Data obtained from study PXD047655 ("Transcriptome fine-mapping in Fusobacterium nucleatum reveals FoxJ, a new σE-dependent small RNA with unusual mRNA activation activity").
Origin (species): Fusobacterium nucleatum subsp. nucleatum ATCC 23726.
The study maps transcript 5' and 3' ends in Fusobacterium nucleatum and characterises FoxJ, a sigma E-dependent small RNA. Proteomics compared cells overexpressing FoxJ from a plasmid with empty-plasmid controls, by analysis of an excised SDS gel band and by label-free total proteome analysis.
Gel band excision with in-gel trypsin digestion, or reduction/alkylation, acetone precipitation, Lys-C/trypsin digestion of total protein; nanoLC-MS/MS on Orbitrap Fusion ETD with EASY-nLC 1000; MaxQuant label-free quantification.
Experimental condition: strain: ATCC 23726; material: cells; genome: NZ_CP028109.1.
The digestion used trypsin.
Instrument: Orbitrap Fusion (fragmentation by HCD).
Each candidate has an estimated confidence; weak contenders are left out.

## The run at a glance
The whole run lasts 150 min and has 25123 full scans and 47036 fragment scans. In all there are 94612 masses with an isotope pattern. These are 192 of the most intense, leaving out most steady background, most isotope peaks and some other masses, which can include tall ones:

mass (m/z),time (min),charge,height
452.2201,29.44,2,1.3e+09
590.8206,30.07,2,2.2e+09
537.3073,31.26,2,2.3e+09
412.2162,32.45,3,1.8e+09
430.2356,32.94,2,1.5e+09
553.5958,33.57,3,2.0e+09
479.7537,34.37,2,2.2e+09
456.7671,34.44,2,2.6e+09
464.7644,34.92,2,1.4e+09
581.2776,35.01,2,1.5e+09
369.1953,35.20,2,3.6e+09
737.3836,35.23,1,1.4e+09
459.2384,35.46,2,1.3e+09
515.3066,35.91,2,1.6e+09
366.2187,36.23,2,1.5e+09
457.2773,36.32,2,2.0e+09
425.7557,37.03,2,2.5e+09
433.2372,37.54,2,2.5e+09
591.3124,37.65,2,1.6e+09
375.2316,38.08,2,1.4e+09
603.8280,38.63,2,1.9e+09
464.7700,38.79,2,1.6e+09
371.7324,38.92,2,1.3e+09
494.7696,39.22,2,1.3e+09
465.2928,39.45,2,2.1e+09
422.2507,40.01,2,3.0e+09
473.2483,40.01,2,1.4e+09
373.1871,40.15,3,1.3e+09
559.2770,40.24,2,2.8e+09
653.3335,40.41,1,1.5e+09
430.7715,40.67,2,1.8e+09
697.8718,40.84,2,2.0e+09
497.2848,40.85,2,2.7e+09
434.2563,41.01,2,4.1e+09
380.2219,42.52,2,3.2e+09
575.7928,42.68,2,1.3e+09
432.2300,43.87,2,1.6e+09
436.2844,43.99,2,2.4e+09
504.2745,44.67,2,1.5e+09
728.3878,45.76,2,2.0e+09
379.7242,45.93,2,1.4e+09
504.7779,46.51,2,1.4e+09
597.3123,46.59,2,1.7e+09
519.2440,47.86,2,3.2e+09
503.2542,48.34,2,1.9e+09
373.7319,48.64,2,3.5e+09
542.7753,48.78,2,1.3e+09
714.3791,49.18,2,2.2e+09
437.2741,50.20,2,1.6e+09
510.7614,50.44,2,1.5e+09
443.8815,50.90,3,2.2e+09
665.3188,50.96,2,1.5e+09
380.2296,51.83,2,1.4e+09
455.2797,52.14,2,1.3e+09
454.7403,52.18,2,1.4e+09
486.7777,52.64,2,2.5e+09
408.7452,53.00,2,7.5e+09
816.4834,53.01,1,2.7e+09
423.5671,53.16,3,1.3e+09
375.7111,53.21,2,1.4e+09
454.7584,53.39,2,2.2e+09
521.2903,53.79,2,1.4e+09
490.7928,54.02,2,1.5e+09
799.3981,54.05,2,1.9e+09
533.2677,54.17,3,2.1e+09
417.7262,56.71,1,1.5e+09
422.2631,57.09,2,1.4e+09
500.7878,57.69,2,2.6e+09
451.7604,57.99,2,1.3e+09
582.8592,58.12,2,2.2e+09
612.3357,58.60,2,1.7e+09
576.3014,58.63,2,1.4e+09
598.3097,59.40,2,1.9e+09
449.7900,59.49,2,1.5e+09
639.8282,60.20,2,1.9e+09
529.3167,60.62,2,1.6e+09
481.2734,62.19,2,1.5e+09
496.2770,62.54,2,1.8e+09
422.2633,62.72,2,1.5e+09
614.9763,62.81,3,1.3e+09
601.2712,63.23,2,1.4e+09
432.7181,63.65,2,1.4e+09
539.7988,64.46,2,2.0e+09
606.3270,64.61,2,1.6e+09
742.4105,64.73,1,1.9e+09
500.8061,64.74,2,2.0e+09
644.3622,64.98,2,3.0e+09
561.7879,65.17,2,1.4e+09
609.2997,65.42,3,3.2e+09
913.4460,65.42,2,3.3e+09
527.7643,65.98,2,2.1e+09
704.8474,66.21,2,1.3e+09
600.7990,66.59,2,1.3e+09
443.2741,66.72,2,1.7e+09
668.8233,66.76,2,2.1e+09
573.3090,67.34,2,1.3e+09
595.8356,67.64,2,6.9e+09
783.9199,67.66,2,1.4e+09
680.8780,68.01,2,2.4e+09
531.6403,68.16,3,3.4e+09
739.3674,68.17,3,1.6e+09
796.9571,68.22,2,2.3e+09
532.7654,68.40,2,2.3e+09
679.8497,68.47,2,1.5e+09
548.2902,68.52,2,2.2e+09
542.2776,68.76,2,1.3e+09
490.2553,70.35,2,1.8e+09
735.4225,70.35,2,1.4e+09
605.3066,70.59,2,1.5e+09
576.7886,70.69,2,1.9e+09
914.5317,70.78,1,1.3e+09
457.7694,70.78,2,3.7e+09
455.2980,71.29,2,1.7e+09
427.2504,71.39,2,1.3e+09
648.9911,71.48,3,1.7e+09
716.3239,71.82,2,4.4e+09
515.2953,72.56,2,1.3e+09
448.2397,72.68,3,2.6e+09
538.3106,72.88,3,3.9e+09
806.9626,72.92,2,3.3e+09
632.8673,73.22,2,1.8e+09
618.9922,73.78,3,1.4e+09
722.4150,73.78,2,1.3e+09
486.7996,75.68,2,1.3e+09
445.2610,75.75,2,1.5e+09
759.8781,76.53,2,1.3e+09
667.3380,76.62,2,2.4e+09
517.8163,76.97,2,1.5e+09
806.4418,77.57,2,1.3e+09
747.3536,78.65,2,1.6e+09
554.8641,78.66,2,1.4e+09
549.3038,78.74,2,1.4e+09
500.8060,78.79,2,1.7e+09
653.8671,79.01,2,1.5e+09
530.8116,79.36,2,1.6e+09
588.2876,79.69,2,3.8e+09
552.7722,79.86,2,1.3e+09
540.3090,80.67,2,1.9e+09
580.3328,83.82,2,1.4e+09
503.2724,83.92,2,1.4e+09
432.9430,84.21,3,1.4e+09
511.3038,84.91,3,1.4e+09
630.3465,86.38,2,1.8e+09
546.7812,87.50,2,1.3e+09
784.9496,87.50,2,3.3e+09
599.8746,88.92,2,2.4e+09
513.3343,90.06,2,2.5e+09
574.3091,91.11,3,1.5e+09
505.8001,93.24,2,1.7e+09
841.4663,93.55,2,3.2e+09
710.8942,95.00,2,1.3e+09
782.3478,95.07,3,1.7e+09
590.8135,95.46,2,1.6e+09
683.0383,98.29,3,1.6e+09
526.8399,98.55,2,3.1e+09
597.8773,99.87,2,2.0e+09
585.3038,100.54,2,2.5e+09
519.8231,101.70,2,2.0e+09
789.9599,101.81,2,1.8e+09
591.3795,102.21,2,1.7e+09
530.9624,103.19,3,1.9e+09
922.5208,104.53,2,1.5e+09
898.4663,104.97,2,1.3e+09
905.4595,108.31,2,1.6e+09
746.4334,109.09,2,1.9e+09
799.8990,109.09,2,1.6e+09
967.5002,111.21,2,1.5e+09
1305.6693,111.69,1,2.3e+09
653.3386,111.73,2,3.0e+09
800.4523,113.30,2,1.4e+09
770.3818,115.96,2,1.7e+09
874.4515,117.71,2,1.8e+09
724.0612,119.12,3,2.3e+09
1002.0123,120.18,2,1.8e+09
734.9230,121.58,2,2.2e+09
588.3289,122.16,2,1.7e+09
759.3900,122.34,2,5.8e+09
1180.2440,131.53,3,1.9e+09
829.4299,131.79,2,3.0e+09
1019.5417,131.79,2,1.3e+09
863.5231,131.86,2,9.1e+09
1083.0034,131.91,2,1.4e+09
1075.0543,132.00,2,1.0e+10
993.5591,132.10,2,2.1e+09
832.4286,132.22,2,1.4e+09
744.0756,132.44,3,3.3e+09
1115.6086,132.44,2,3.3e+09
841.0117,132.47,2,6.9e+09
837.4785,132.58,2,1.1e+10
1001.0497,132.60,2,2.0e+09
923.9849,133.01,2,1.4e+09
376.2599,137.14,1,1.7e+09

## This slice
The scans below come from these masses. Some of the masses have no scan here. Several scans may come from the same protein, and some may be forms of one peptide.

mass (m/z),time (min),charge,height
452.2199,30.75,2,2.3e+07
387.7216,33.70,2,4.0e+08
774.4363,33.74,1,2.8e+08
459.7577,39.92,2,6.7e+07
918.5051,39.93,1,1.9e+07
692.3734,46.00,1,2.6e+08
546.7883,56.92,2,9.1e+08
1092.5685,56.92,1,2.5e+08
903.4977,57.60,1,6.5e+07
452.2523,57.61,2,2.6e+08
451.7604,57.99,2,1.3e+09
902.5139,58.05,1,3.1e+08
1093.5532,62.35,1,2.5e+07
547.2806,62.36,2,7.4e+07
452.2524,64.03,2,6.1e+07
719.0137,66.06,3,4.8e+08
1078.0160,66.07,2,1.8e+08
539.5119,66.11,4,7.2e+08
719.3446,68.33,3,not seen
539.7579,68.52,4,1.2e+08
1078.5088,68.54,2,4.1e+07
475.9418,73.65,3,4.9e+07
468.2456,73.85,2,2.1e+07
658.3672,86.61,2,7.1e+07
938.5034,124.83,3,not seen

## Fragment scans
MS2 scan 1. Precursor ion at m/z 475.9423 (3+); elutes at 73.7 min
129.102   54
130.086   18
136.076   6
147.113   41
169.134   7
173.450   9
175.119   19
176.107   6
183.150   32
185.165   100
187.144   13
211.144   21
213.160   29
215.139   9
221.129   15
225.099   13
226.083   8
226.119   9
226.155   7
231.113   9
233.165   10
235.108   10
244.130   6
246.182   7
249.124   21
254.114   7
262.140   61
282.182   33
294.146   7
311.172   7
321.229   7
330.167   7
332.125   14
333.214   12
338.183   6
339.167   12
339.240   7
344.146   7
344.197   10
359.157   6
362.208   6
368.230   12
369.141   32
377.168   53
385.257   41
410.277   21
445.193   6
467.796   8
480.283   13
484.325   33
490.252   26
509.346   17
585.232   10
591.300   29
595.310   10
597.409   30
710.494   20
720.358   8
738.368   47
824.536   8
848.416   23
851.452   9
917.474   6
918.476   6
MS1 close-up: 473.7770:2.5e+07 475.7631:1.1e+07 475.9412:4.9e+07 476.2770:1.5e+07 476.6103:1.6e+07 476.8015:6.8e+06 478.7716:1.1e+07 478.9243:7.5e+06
Sequence: KPIAVPS(-18.01)GVDFSVK
Probability: 35%
Lower-ranked matches: none close
From: Large ribosomal subunit protein uL6 (rplF, Q8RIH1), if the peptide is right
Explained peaks: 129.102 y1-H2O, 147.113 y1, 410.277 b4, 130.086 y1-NH3, 509.346 b5, 480.283 y4, 333.214 y3, 595.310 y5, 226.155 b2, 321.229 b3-H2O, 339.240 b3, 246.182 y2, 918.476 y9 isotope, 917.474 y9

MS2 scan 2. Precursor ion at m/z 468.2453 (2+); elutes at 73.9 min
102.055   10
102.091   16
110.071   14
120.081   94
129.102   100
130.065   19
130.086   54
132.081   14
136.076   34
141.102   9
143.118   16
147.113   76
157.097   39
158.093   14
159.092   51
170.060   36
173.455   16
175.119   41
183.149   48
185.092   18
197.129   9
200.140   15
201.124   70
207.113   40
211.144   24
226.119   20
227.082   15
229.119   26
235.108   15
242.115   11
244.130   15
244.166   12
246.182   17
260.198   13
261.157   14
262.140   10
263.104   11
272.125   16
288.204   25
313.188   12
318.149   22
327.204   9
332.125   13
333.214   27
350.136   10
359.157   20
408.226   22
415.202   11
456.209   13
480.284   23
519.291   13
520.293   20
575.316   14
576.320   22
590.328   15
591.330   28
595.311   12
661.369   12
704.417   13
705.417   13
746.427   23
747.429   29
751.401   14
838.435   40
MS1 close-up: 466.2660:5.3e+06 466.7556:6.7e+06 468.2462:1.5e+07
Sequence: PSGVDFSVK
Probability: 99%
Lower-ranked matches: none close
From: Large ribosomal subunit protein uL6 (rplF, Q8RIH1)
Explained peaks: 129.102 y1-H2O, 120.081 imm F, 147.113 y1, 130.086 y1-NH3, 838.435 y8, 157.097 a2, 333.214 y3, 480.284 y4, 359.157 int(SGVD), 226.119 int(SGV-H2O), 185.092 b2, 246.182 y2, 272.125 int(GVD), 244.130 int(SGV), 751.401 y7, 456.209 b5, 332.125 int(DFS-H2O), 595.311 y5, 242.115 b3, 350.136 int(DFS)

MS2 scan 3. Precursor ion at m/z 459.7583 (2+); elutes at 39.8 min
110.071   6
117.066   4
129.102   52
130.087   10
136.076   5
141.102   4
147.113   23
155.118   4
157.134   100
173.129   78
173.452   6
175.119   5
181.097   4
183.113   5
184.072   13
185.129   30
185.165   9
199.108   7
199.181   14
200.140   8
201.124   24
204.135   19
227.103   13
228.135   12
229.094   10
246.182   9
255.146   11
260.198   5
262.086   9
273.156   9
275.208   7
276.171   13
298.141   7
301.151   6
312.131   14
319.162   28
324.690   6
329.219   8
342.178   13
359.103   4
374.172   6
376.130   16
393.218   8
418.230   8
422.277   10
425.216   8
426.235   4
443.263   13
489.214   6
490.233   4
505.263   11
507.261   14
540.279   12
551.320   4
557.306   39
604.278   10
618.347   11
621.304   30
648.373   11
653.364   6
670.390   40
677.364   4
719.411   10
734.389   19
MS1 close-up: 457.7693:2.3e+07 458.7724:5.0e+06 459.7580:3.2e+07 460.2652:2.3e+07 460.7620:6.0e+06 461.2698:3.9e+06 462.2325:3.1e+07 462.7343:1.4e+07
Sequence: ALINNM(+15.99)VK
Probability: 99%
Lower-ranked matches: none close
From: Large ribosomal subunit protein uL6 (rplF, Q8RIH1)
Explained peaks: 157.134 a2, 129.102 y1-H2O, 670.390 y6-CH4SO, 557.306 y5-CH4SO, 621.304 y5, 185.129 b2, 147.113 y1, 734.389 y6, 376.130 int(NNM(+15.99)), 507.261 y4, 443.263 y4-CH4SO, 342.178 int(INN), 130.087 y1-NH3, 604.278 y5-NH3, 246.182 y2, 329.219 y3-CH4SO, 393.218 y3, 489.214 int(INNM(+15.99)), 490.233 y4-NH3

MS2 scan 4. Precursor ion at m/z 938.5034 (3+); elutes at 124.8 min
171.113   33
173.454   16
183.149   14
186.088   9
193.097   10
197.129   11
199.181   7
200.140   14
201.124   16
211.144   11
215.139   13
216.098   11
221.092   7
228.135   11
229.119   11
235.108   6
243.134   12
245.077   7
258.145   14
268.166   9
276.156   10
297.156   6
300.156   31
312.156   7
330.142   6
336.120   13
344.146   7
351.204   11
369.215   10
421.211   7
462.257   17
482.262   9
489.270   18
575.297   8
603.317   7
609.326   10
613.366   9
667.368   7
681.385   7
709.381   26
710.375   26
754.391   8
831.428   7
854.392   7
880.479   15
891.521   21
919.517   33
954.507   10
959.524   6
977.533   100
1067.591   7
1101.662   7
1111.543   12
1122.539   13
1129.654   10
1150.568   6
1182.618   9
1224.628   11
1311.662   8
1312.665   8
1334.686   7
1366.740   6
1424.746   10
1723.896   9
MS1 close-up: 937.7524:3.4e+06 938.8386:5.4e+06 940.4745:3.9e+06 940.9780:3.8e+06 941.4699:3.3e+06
Sequence: GLEISLGYSHPVIIDEIPGITFSVEK
Probability: 90%
Lower-ranked matches: none close
From: Large ribosomal subunit protein uL6 (rplF, Q8RIH1)
Explained peaks: 977.533 y9, 171.113 b2, 300.156 b3, 710.375 y6, 489.270 y9^2+, 462.257 y4, 880.479 y8, 258.145 y2-H2O, 609.326 y5, 276.156 y2, 369.215 int(PGIT), 268.166 int(IPG), 482.262 b5-H2O, 1723.896 b16, 603.317 int(PGITFS), 1334.686 y12, 421.211 int(SLGY), 667.368 int(PVIIDE), 1366.740 b13, 959.524 y9-H2O

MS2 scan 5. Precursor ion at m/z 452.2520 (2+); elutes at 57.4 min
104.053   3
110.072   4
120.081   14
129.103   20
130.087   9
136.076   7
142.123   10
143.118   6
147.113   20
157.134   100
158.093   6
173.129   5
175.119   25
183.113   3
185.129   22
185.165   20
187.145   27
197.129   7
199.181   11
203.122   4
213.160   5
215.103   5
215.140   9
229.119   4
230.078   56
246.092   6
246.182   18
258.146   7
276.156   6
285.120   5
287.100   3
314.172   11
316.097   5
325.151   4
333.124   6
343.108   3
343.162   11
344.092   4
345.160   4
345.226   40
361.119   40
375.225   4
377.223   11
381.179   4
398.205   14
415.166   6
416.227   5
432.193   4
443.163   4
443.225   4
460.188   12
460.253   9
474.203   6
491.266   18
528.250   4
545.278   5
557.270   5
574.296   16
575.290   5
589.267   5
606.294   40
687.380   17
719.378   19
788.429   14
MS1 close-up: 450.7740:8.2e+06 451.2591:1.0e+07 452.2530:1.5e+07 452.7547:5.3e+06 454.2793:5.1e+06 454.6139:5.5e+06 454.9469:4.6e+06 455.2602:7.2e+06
Against scan 3, this peptide measures about 15.01 Da lighter. Shared peaks include scan 3's b2, y1 and y2. Moved by the same mass: that scan's y5 to 606.294, y6 to 719.378.
Sequence: ALIN(+0.98)NMVK
Probability: 98%
Lower-ranked matches: none close
From: Large ribosomal subunit protein uL6 (rplF, Q8RIH1)
Explained peaks: 157.134 a2, 361.119 int(N(+0.98)NM), 606.294 y5, 185.129 b2, 147.113 y1, 129.103 y1-H2O, 719.378 y6, 246.182 y2, 491.266 y4, 460.188 int(N(+0.98)NMV), 377.223 y3, 343.162 int(IN(+0.98)N), 130.087 y1-NH3, 474.203 int(IN(+0.98)NM), 589.267 y5-NH3, 345.160 int(NMV), 104.053 imm M

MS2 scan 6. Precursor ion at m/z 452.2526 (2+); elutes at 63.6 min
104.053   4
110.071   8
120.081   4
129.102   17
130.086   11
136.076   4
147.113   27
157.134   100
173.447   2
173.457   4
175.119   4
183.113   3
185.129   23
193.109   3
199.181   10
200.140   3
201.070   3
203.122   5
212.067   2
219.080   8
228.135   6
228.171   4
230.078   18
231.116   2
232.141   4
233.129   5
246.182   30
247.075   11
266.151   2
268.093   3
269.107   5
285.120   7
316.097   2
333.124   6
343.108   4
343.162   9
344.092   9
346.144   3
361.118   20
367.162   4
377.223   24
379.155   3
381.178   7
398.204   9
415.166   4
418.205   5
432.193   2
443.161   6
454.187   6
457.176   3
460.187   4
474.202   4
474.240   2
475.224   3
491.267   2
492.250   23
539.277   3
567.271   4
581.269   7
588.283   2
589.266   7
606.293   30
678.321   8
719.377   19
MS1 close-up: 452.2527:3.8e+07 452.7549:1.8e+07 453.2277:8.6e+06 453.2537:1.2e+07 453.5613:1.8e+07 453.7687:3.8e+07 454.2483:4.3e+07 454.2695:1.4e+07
The same precursor as scan 5, but 6 min later. A modification may sit on another residue here, which would move the fragments between the two sites. The peaks in common include scan 5's b2, y1, y2, y3, y5 and y6.
Sequence: ALINN(+0.98)MVK
Probability: 80%
Lower-ranked matches: ALIN(+0.98)NMVK (confidence 15%)
Same sequence; the site is what is uncertain.
From: Large ribosomal subunit protein uL6 (rplF, Q8RIH1)
Explained peaks for the first candidate: 157.134 a2, 606.293 y5, 246.182 y2, 147.113 y1, 377.223 y3, 185.129 b2, 492.250 y4, 361.118 int(NN(+0.98)M), 719.377 y6, 230.078 int(NN(+0.98)), 129.102 y1-H2O, 130.086 y1-NH3, 247.075 int(N(+0.98)M), 343.162 int(INN(+0.98)), 219.080 int(N(+0.98)M-CO), 589.266 y5-NH3, 228.135 int(IN), 203.122 int(MV-CO), 460.187 int(NN(+0.98)MV), 104.053 imm M, 474.202 int(INN(+0.98)M), 228.171 y2-H2O, 200.140 int(IN-CO), 346.144 int(N(+0.98)MV), 475.224 y4-NH3, 231.116 int(MV), 474.240 y4-H2O

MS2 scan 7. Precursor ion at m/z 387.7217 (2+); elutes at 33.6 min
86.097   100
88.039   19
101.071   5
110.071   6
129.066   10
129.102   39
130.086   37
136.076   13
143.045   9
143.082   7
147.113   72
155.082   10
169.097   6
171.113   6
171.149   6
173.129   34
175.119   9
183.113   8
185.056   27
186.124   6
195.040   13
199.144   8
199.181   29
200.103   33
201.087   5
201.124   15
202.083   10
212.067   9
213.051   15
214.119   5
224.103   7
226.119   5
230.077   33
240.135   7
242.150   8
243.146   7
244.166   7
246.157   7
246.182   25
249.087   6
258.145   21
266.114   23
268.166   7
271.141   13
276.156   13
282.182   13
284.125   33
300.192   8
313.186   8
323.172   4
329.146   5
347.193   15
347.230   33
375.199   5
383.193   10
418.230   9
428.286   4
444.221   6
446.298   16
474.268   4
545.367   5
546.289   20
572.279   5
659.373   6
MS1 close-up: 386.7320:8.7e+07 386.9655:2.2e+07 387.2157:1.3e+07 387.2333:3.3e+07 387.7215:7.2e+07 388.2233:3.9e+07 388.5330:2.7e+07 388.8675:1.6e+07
Sequence: DNVVTVK
Probability: 99%
Lower-ranked matches: none close
From: Large ribosomal subunit protein uL6 (rplF, Q8RIH1)
Explained peaks: 147.113 y1, 129.102 y1-H2O, 130.086 y1-NH3, 230.077 b2, 347.230 y3, 246.182 y2, 88.039 a1, 446.298 y4, 213.051 b2-NH3, 282.182 int(VVT-H2O), 202.083 a2, 212.067 b2-H2O, 300.192 int(VVT), 313.186 int(NVV), 329.146 b3, 545.367 y5, 428.286 y4-H2O
Likely co-fragmented peptide: ILGAAAEK [z=2] - 276.156 y2, 347.193 y3, 418.230 y4, 546.289 y6, 659.373 y7

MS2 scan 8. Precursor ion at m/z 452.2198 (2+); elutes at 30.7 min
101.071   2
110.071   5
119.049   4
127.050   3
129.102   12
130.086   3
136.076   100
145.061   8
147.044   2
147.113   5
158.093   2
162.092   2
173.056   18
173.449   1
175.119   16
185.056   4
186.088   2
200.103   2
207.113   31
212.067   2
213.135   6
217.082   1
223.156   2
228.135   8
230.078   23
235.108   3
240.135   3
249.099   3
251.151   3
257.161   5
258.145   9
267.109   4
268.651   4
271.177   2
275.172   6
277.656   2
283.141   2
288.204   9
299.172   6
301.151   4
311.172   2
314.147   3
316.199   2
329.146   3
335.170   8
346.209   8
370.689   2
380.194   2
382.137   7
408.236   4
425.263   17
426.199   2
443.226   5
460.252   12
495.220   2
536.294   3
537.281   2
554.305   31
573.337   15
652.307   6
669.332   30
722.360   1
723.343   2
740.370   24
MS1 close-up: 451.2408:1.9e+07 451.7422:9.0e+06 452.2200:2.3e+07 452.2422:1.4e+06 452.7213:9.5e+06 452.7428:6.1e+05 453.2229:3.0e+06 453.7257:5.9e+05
Sequence: YADEHIR
Probability: 99%
Lower-ranked matches: none close
From: Large ribosomal subunit protein uL6 (rplF, Q8RIH1)
Explained peaks: 136.076 imm Y, 207.113 a2, 554.305 y4, 669.332 y5, 740.370 y6, 425.263 y3, 175.119 y1, 288.204 y2, 335.170 y5^2+, 382.137 int(DEH), 652.307 y5-NH3, 110.071 imm H, 267.109 int(EH), 408.236 y3-NH3, 268.651 y4-H2O^2+, 235.108 b2, 249.099 int(EH-H2O), 536.294 y4-H2O, 251.151 int(HI), 158.093 y1-NH3, 723.343 y6-NH3, 537.281 y4-NH3, 223.156 int(HI-CO), 495.220 int(DEHI), 271.177 y2-NH3, 277.656 y4^2+, 380.194 int(EHI), 370.689 y6^2+, 722.360 y6-H2O

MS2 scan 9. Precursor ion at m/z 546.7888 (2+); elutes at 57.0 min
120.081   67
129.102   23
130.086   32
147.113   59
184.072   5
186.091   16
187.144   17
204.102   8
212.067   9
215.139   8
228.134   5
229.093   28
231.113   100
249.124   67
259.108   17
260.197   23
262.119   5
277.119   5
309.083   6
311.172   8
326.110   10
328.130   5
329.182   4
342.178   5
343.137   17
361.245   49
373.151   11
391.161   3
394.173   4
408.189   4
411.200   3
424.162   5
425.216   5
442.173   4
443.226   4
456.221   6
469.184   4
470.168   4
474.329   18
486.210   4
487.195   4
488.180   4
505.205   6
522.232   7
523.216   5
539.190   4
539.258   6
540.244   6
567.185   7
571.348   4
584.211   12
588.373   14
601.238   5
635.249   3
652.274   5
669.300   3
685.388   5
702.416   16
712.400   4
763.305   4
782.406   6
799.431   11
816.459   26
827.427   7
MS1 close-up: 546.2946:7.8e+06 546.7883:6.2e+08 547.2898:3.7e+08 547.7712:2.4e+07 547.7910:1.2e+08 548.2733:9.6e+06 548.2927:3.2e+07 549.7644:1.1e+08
Sequence: EFNNNITIK
Probability: 99%
Lower-ranked matches: none close
From: Large ribosomal subunit protein uL6 (rplF, Q8RIH1)
Explained peaks: 249.124 a2, 120.081 imm F, 147.113 y1, 361.245 y3, 130.086 y1-NH3, 229.093 int(NN), 816.459 y7, 260.197 y2, 129.102 y1-H2O, 474.329 y4, 259.108 b2-H2O, 187.144 int(IT-CO), 343.137 int(NNN), 702.416 y6, 588.373 y5, 373.151 b3-H2O, 799.431 y7-NH3, 215.139 int(IT), 311.172 int(NIT-H2O), 456.221 int(NNNI), 505.205 b4, 262.119 int(FN), 342.178 int(NNI), 228.134 int(NI), 685.388 y6-NH3, 601.238 b5-H2O, 277.119 b2, 443.226 int(NNIT), 487.195 b4-H2O, 571.348 y5-NH3, 488.180 b4-NH3, 329.182 int(NIT), 391.161 b3

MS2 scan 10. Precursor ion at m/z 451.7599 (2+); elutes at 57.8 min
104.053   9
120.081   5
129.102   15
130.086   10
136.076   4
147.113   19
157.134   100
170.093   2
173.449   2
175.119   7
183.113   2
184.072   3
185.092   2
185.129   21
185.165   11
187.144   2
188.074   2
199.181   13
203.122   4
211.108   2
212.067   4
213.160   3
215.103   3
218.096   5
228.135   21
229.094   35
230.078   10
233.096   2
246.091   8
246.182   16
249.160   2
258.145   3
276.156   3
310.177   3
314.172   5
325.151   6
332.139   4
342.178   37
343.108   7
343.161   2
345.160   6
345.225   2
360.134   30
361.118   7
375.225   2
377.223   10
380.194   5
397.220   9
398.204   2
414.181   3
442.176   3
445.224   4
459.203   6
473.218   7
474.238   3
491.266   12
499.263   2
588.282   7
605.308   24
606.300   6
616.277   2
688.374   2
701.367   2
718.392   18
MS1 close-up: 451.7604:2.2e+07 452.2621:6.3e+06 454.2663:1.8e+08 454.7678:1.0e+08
Compared with scan 5, this peptide measures about 0.98 Da lighter. The peaks in common include scan 5's b2, y1, y2, y3 and y4. Shifted by that mass: scan 5's y5 to 605.308, y6 to 718.392.
Sequence: ALINNMVK
Probability: 99%
Lower-ranked matches: none close
From: Large ribosomal subunit protein uL6 (rplF, Q8RIH1)
Explained peaks: 157.134 a2, 342.178 int(INN), 229.094 int(NN), 360.134 int(NNM), 605.308 y5, 185.129 b2, 228.135 int(IN), 147.113 y1, 718.392 y6, 246.182 y2, 129.102 y1-H2O, 491.266 y4, 377.223 y3, 130.086 y1-NH3, 104.053 imm M, 246.091 int(NM), 473.218 int(INNM), 588.282 y5-NH3, 345.160 int(NMV), 459.203 int(NNMV), 218.096 int(NM-CO), 474.238 y4-NH3, 701.367 y6-NH3

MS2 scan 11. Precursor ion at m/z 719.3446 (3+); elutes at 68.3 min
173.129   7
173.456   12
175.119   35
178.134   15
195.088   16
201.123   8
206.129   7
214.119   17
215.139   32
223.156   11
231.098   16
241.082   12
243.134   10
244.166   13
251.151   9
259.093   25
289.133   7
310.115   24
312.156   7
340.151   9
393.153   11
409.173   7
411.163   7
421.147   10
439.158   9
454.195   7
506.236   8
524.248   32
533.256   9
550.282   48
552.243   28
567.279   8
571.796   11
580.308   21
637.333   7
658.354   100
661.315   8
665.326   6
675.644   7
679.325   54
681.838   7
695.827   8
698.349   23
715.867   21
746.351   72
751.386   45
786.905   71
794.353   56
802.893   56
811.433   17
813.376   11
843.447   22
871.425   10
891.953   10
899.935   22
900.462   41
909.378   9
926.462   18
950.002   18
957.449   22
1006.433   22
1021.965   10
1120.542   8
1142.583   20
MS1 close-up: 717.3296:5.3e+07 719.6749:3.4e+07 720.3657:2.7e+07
Sequence: LEDGHITVERPN(+0.98)DEPFMR
Probability: 99%
Lower-ranked matches: none close
From: Large ribosomal subunit protein uL6 (rplF, Q8RIH1)
Explained peaks: 746.351 y12^2+, 802.893 y13^2+, 794.353 y6, 679.325 y5, 550.282 y4, 175.119 y1, 215.139 a2, 524.248 a5, 552.243 b5, 310.115 int(DGH), 957.449 y16^2+, 899.935 y15^2+, 1006.433 y8, 195.088 int(GH), 223.156 int(HI-CO), 871.425 y14^2+, 243.134 b2, 1021.965 y17^2+, 439.158 int(EDGH), 340.151 b3-H2O, 251.151 int(HI), 533.256 y4-NH3, 909.378 y7, 695.827 y11^2+, 661.315 y5-H2O, 201.123 int(TV), 567.279 b10-NH3^2+, 637.333 a6, 681.838 b12^2+, 289.133 y2-NH3, 173.129 int(TV-CO), 665.326 b6

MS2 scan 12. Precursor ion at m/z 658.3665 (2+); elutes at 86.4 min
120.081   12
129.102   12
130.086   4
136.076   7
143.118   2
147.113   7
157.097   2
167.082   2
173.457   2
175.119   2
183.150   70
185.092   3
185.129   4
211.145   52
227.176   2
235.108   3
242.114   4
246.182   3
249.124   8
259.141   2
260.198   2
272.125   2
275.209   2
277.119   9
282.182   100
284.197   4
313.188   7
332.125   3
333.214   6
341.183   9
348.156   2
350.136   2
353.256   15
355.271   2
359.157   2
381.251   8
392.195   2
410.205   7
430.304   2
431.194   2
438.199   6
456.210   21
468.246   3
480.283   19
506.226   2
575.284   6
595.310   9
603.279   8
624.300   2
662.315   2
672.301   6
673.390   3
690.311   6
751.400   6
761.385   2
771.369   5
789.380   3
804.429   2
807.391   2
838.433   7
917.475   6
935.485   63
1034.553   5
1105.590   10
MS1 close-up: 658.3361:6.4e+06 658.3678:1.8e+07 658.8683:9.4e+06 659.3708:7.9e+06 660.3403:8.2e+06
Against scan 2, the neutral mass is about 380.24 Da heavier. Shared peaks include scan 2's y1, y2, y3, y4, y5, y7 and y8.
Sequence: PIAVPSGVDFSVK
Probability: 99%
Lower-ranked matches: none close
From: Large ribosomal subunit protein uL6 (rplF, Q8RIH1)
Explained peaks: 282.182 b3, 183.150 a2, 935.485 y9, 211.145 b2, 456.210 int(PSGVD), 480.283 y4, 353.256 a4, 120.081 imm F, 129.102 y1-H2O, 1105.590 y11, 595.310 y5, 341.183 int(VPSG), 381.251 b4, 603.279 int(PSGVDF), 147.113 y1, 838.433 y8, 751.400 y7, 333.214 y3, 917.475 y9-H2O, 1034.553 y10, 284.197 int(IAV), 130.086 y1-NH3, 242.114 int(PSG), 185.129 int(IA), 246.182 y2, 235.108 int(FS), 332.125 int(DFS-H2O), 468.246 y9^2+, 185.092 int(PS), 272.125 int(GVD), 359.157 int(SGVD), 167.082 int(PS-H2O), 350.136 int(DFS), 157.097 int(GV)

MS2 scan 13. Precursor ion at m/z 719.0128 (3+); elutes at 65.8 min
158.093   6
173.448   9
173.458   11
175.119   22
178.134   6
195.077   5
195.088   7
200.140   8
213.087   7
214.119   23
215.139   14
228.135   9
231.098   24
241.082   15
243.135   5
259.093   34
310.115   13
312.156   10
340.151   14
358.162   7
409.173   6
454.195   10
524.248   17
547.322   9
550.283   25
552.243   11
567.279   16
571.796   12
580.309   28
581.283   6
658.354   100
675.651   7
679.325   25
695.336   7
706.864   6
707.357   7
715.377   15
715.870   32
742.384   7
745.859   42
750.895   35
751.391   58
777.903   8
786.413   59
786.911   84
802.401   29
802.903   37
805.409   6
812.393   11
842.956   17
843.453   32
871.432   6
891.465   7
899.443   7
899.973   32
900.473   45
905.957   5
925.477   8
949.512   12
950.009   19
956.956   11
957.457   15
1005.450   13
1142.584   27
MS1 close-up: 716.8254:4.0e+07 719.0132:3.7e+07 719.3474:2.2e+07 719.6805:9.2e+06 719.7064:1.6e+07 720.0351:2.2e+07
Relative to scan 11, this peptide measures about 1.00 Da lighter. Recurring here: that scan's b2, b5, y1, y4 and y5. Shifted by that mass, divided by the ion's charge: scan 11's y8 to 1005.450, y11^2+ to 695.336, y12^2+ to 745.859, y13^2+ to 802.401, y15^2+ to 899.443.
Sequence: LEDGHITVERPNDEPFMR
Probability: 99%
Lower-ranked matches: none close
From: Large ribosomal subunit protein uL6 (rplF, Q8RIH1)
Explained peaks: 745.859 y12^2+, 802.903 y13^2+ isotope, 802.401 y13^2+, 550.283 y4, 679.325 y5, 175.119 y1, 524.248 a5, 567.279 b10-NH3^2+, 957.457 y16^2+ isotope, 215.139 a2, 340.151 b3-H2O, 310.115 int(DGH), 1005.450 y8, 552.243 b5, 956.956 y16^2+, 899.443 y15^2+, 695.336 y11^2+, 358.162 b3, 158.093 y1-NH3, 581.283 y9^2+, 243.135 b2

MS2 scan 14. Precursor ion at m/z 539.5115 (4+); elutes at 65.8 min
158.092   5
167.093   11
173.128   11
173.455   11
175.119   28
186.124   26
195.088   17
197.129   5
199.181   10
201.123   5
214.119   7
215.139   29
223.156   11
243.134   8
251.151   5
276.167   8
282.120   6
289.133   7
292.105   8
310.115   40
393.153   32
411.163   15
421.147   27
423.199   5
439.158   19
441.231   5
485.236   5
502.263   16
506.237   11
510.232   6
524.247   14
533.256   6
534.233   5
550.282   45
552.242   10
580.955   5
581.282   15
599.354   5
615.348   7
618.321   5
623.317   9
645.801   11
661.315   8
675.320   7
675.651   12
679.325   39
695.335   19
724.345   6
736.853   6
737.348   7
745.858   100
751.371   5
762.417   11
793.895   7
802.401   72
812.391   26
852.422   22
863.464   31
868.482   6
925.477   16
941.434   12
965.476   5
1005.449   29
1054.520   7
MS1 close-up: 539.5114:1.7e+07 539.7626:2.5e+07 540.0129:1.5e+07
Same neutral mass as scan 13, at another charge and at about the same time. Recurring here: scan 13's y1, y4, y5, y8, y9^2+, y11^2+, y12^2+ and y13^2+.
Sequence: LEDGHITVERPNDEPFMR
Probability: 99%
Lower-ranked matches: none close
From: Large ribosomal subunit protein uL6 (rplF, Q8RIH1)
Explained peaks: 745.858 y12^2+, 802.401 y13^2+, 550.282 y4, 310.115 int(DGH), 679.325 y5, 215.139 a2, 1005.449 y8, 175.119 y1, 439.158 int(EDGH), 695.335 y11^2+, 195.088 int(GH), 581.282 y9^2+, 524.247 a5, 167.093 int(GH-CO), 173.128 int(TV-CO), 223.156 int(HI-CO), 645.801 y10^2+, 552.242 b5, 661.315 y5-H2O, 243.134 b2, 737.348 y12-NH3^2+, 289.133 y2-NH3, 533.256 y4-NH3, 736.853 y12-H2O^2+, 423.199 int(DGHI), 251.151 int(HI), 580.955 y14^3+, 534.233 b5-H2O, 201.123 int(TV), 158.092 y1-NH3

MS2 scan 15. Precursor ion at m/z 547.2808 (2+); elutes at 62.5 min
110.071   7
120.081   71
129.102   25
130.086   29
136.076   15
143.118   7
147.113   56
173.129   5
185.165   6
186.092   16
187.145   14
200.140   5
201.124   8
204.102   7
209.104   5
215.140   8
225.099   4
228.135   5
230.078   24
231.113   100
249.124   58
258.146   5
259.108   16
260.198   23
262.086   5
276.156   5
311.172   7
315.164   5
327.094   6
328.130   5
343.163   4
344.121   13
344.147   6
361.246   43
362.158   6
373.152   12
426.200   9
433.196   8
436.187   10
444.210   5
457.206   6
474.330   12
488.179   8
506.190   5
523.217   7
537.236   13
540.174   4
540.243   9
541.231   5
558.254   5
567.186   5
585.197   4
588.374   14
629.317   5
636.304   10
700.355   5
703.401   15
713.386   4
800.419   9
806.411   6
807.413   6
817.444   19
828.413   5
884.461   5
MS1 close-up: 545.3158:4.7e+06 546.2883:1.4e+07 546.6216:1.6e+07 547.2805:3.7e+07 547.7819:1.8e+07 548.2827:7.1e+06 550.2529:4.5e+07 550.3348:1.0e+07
Compared with scan 9, the neutral mass is about 0.98 Da heavier. Recurring here: scan 9's y1, y2, y3, y4 and y5. Shifted by that mass: scan 9's b4 to 506.190, y6 to 703.401, y7 to 817.444.
Sequence: EFNN(+0.98)NITIK
Probability: 99%
Lower-ranked matches: none close
From: Large ribosomal subunit protein uL6 (rplF, Q8RIH1)
Explained peaks: 120.081 imm F, 249.124 a2, 147.113 y1, 361.246 y3, 130.086 y1-NH3, 129.102 y1-H2O, 230.078 int(NN(+0.98)), 260.198 y2, 817.444 y7, 259.108 b2-H2O, 703.401 y6, 187.145 int(IT-CO), 588.374 y5, 344.121 int(NN(+0.98)N), 474.330 y4, 373.152 b3-H2O, 800.419 y7-NH3, 488.179 b4-H2O, 215.140 int(IT), 457.206 int(NN(+0.98)NI), 444.210 int(N(+0.98)NIT), 228.135 int(NI), 506.190 b4, 200.140 int(NI-CO), 343.163 int(N(+0.98)NI)

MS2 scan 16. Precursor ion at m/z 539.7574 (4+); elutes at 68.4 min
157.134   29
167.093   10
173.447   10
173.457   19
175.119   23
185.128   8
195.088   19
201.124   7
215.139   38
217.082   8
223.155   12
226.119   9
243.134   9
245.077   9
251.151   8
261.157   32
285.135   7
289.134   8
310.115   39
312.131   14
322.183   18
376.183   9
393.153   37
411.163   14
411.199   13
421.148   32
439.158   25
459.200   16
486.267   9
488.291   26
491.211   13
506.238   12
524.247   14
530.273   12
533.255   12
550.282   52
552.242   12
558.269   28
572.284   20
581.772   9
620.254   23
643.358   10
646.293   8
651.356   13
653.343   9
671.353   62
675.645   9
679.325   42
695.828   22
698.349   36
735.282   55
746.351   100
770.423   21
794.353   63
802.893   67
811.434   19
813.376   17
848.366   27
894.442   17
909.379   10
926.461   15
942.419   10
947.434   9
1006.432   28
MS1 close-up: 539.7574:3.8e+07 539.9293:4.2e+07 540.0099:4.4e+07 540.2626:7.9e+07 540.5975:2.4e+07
The same neutral mass as scan 11, at another charge and at about the same time. Recurring here: scan 11's y4, y5, y6, y7, y8, y11^2+, y12^2+ and y13^2+.
Sequence: LEDGHITVERPN(+0.98)DEPFMR
Probability: 99%
Lower-ranked matches: none close
From: Large ribosomal subunit protein uL6 (rplF, Q8RIH1)
Explained peaks: 746.351 y12^2+, 802.893 y13^2+, 794.353 y6, 550.282 y4, 679.325 y5, 310.115 int(DGH), 215.139 a2, 1006.432 y8, 439.158 int(EDGH), 175.119 y1, 695.828 y11^2+, 524.247 a5, 552.242 b5, 533.255 y4-NH3, 909.379 y7, 581.772 y9^2+, 243.134 b2, 486.267 int(TVER), 646.293 y10^2+, 289.134 y2-NH3

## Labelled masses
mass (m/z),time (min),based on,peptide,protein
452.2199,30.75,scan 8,YADEHIR,rplF
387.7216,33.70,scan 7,DNVVTVK,rplF
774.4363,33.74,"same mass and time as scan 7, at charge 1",DNVVTVK,rplF
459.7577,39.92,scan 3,ALINNM(+15.99)VK,rplF
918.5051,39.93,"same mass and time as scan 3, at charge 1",ALINNM(+15.99)VK,rplF
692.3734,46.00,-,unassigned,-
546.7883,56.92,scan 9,EFNNNITIK,rplF
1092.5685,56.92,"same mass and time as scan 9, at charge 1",EFNNNITIK,rplF
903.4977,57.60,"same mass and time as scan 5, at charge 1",ALIN(+0.98)NMVK,rplF
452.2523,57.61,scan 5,ALIN(+0.98)NMVK,rplF
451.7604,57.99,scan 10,ALINNMVK,rplF
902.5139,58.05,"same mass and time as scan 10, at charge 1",ALINNMVK,rplF
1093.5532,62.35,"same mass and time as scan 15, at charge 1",EFNN(+0.98)NITIK,rplF
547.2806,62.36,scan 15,EFNN(+0.98)NITIK,rplF
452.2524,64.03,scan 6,ALINN(+0.98)MVK (site uncertain),rplF
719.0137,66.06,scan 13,LEDGHITVERPNDEPFMR,rplF
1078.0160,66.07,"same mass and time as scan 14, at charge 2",LEDGHITVERPNDEPFMR,rplF
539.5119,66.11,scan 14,LEDGHITVERPNDEPFMR,rplF
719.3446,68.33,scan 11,LEDGHITVERPN(+0.98)DEPFMR,rplF
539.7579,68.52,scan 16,LEDGHITVERPN(+0.98)DEPFMR,rplF
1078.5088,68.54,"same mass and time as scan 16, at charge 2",LEDGHITVERPN(+0.98)DEPFMR,rplF
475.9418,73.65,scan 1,KPIAVPS(-18.01)GVDFSVK (only a guess),"rplF, if the peptide is right"
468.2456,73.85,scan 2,PSGVDFSVK,rplF
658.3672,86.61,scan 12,PIAVPSGVDFSVK,rplF
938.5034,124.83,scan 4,GLEISLGYSHPVIIDEIPGITFSVEK,rplF

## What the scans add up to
- Scans 2, 3, 4, 5, 6, 7, 8, 9, 10, 11, 12, 13, 14, 15 and 16: 8 peptides of Large ribosomal subunit protein uL6 (rplF, Q8RIH1). These scans cover residues 8-27, 36-62, 70-77, 102-127 and 164-170 of its 177 residues. Scan 1 may belong here too.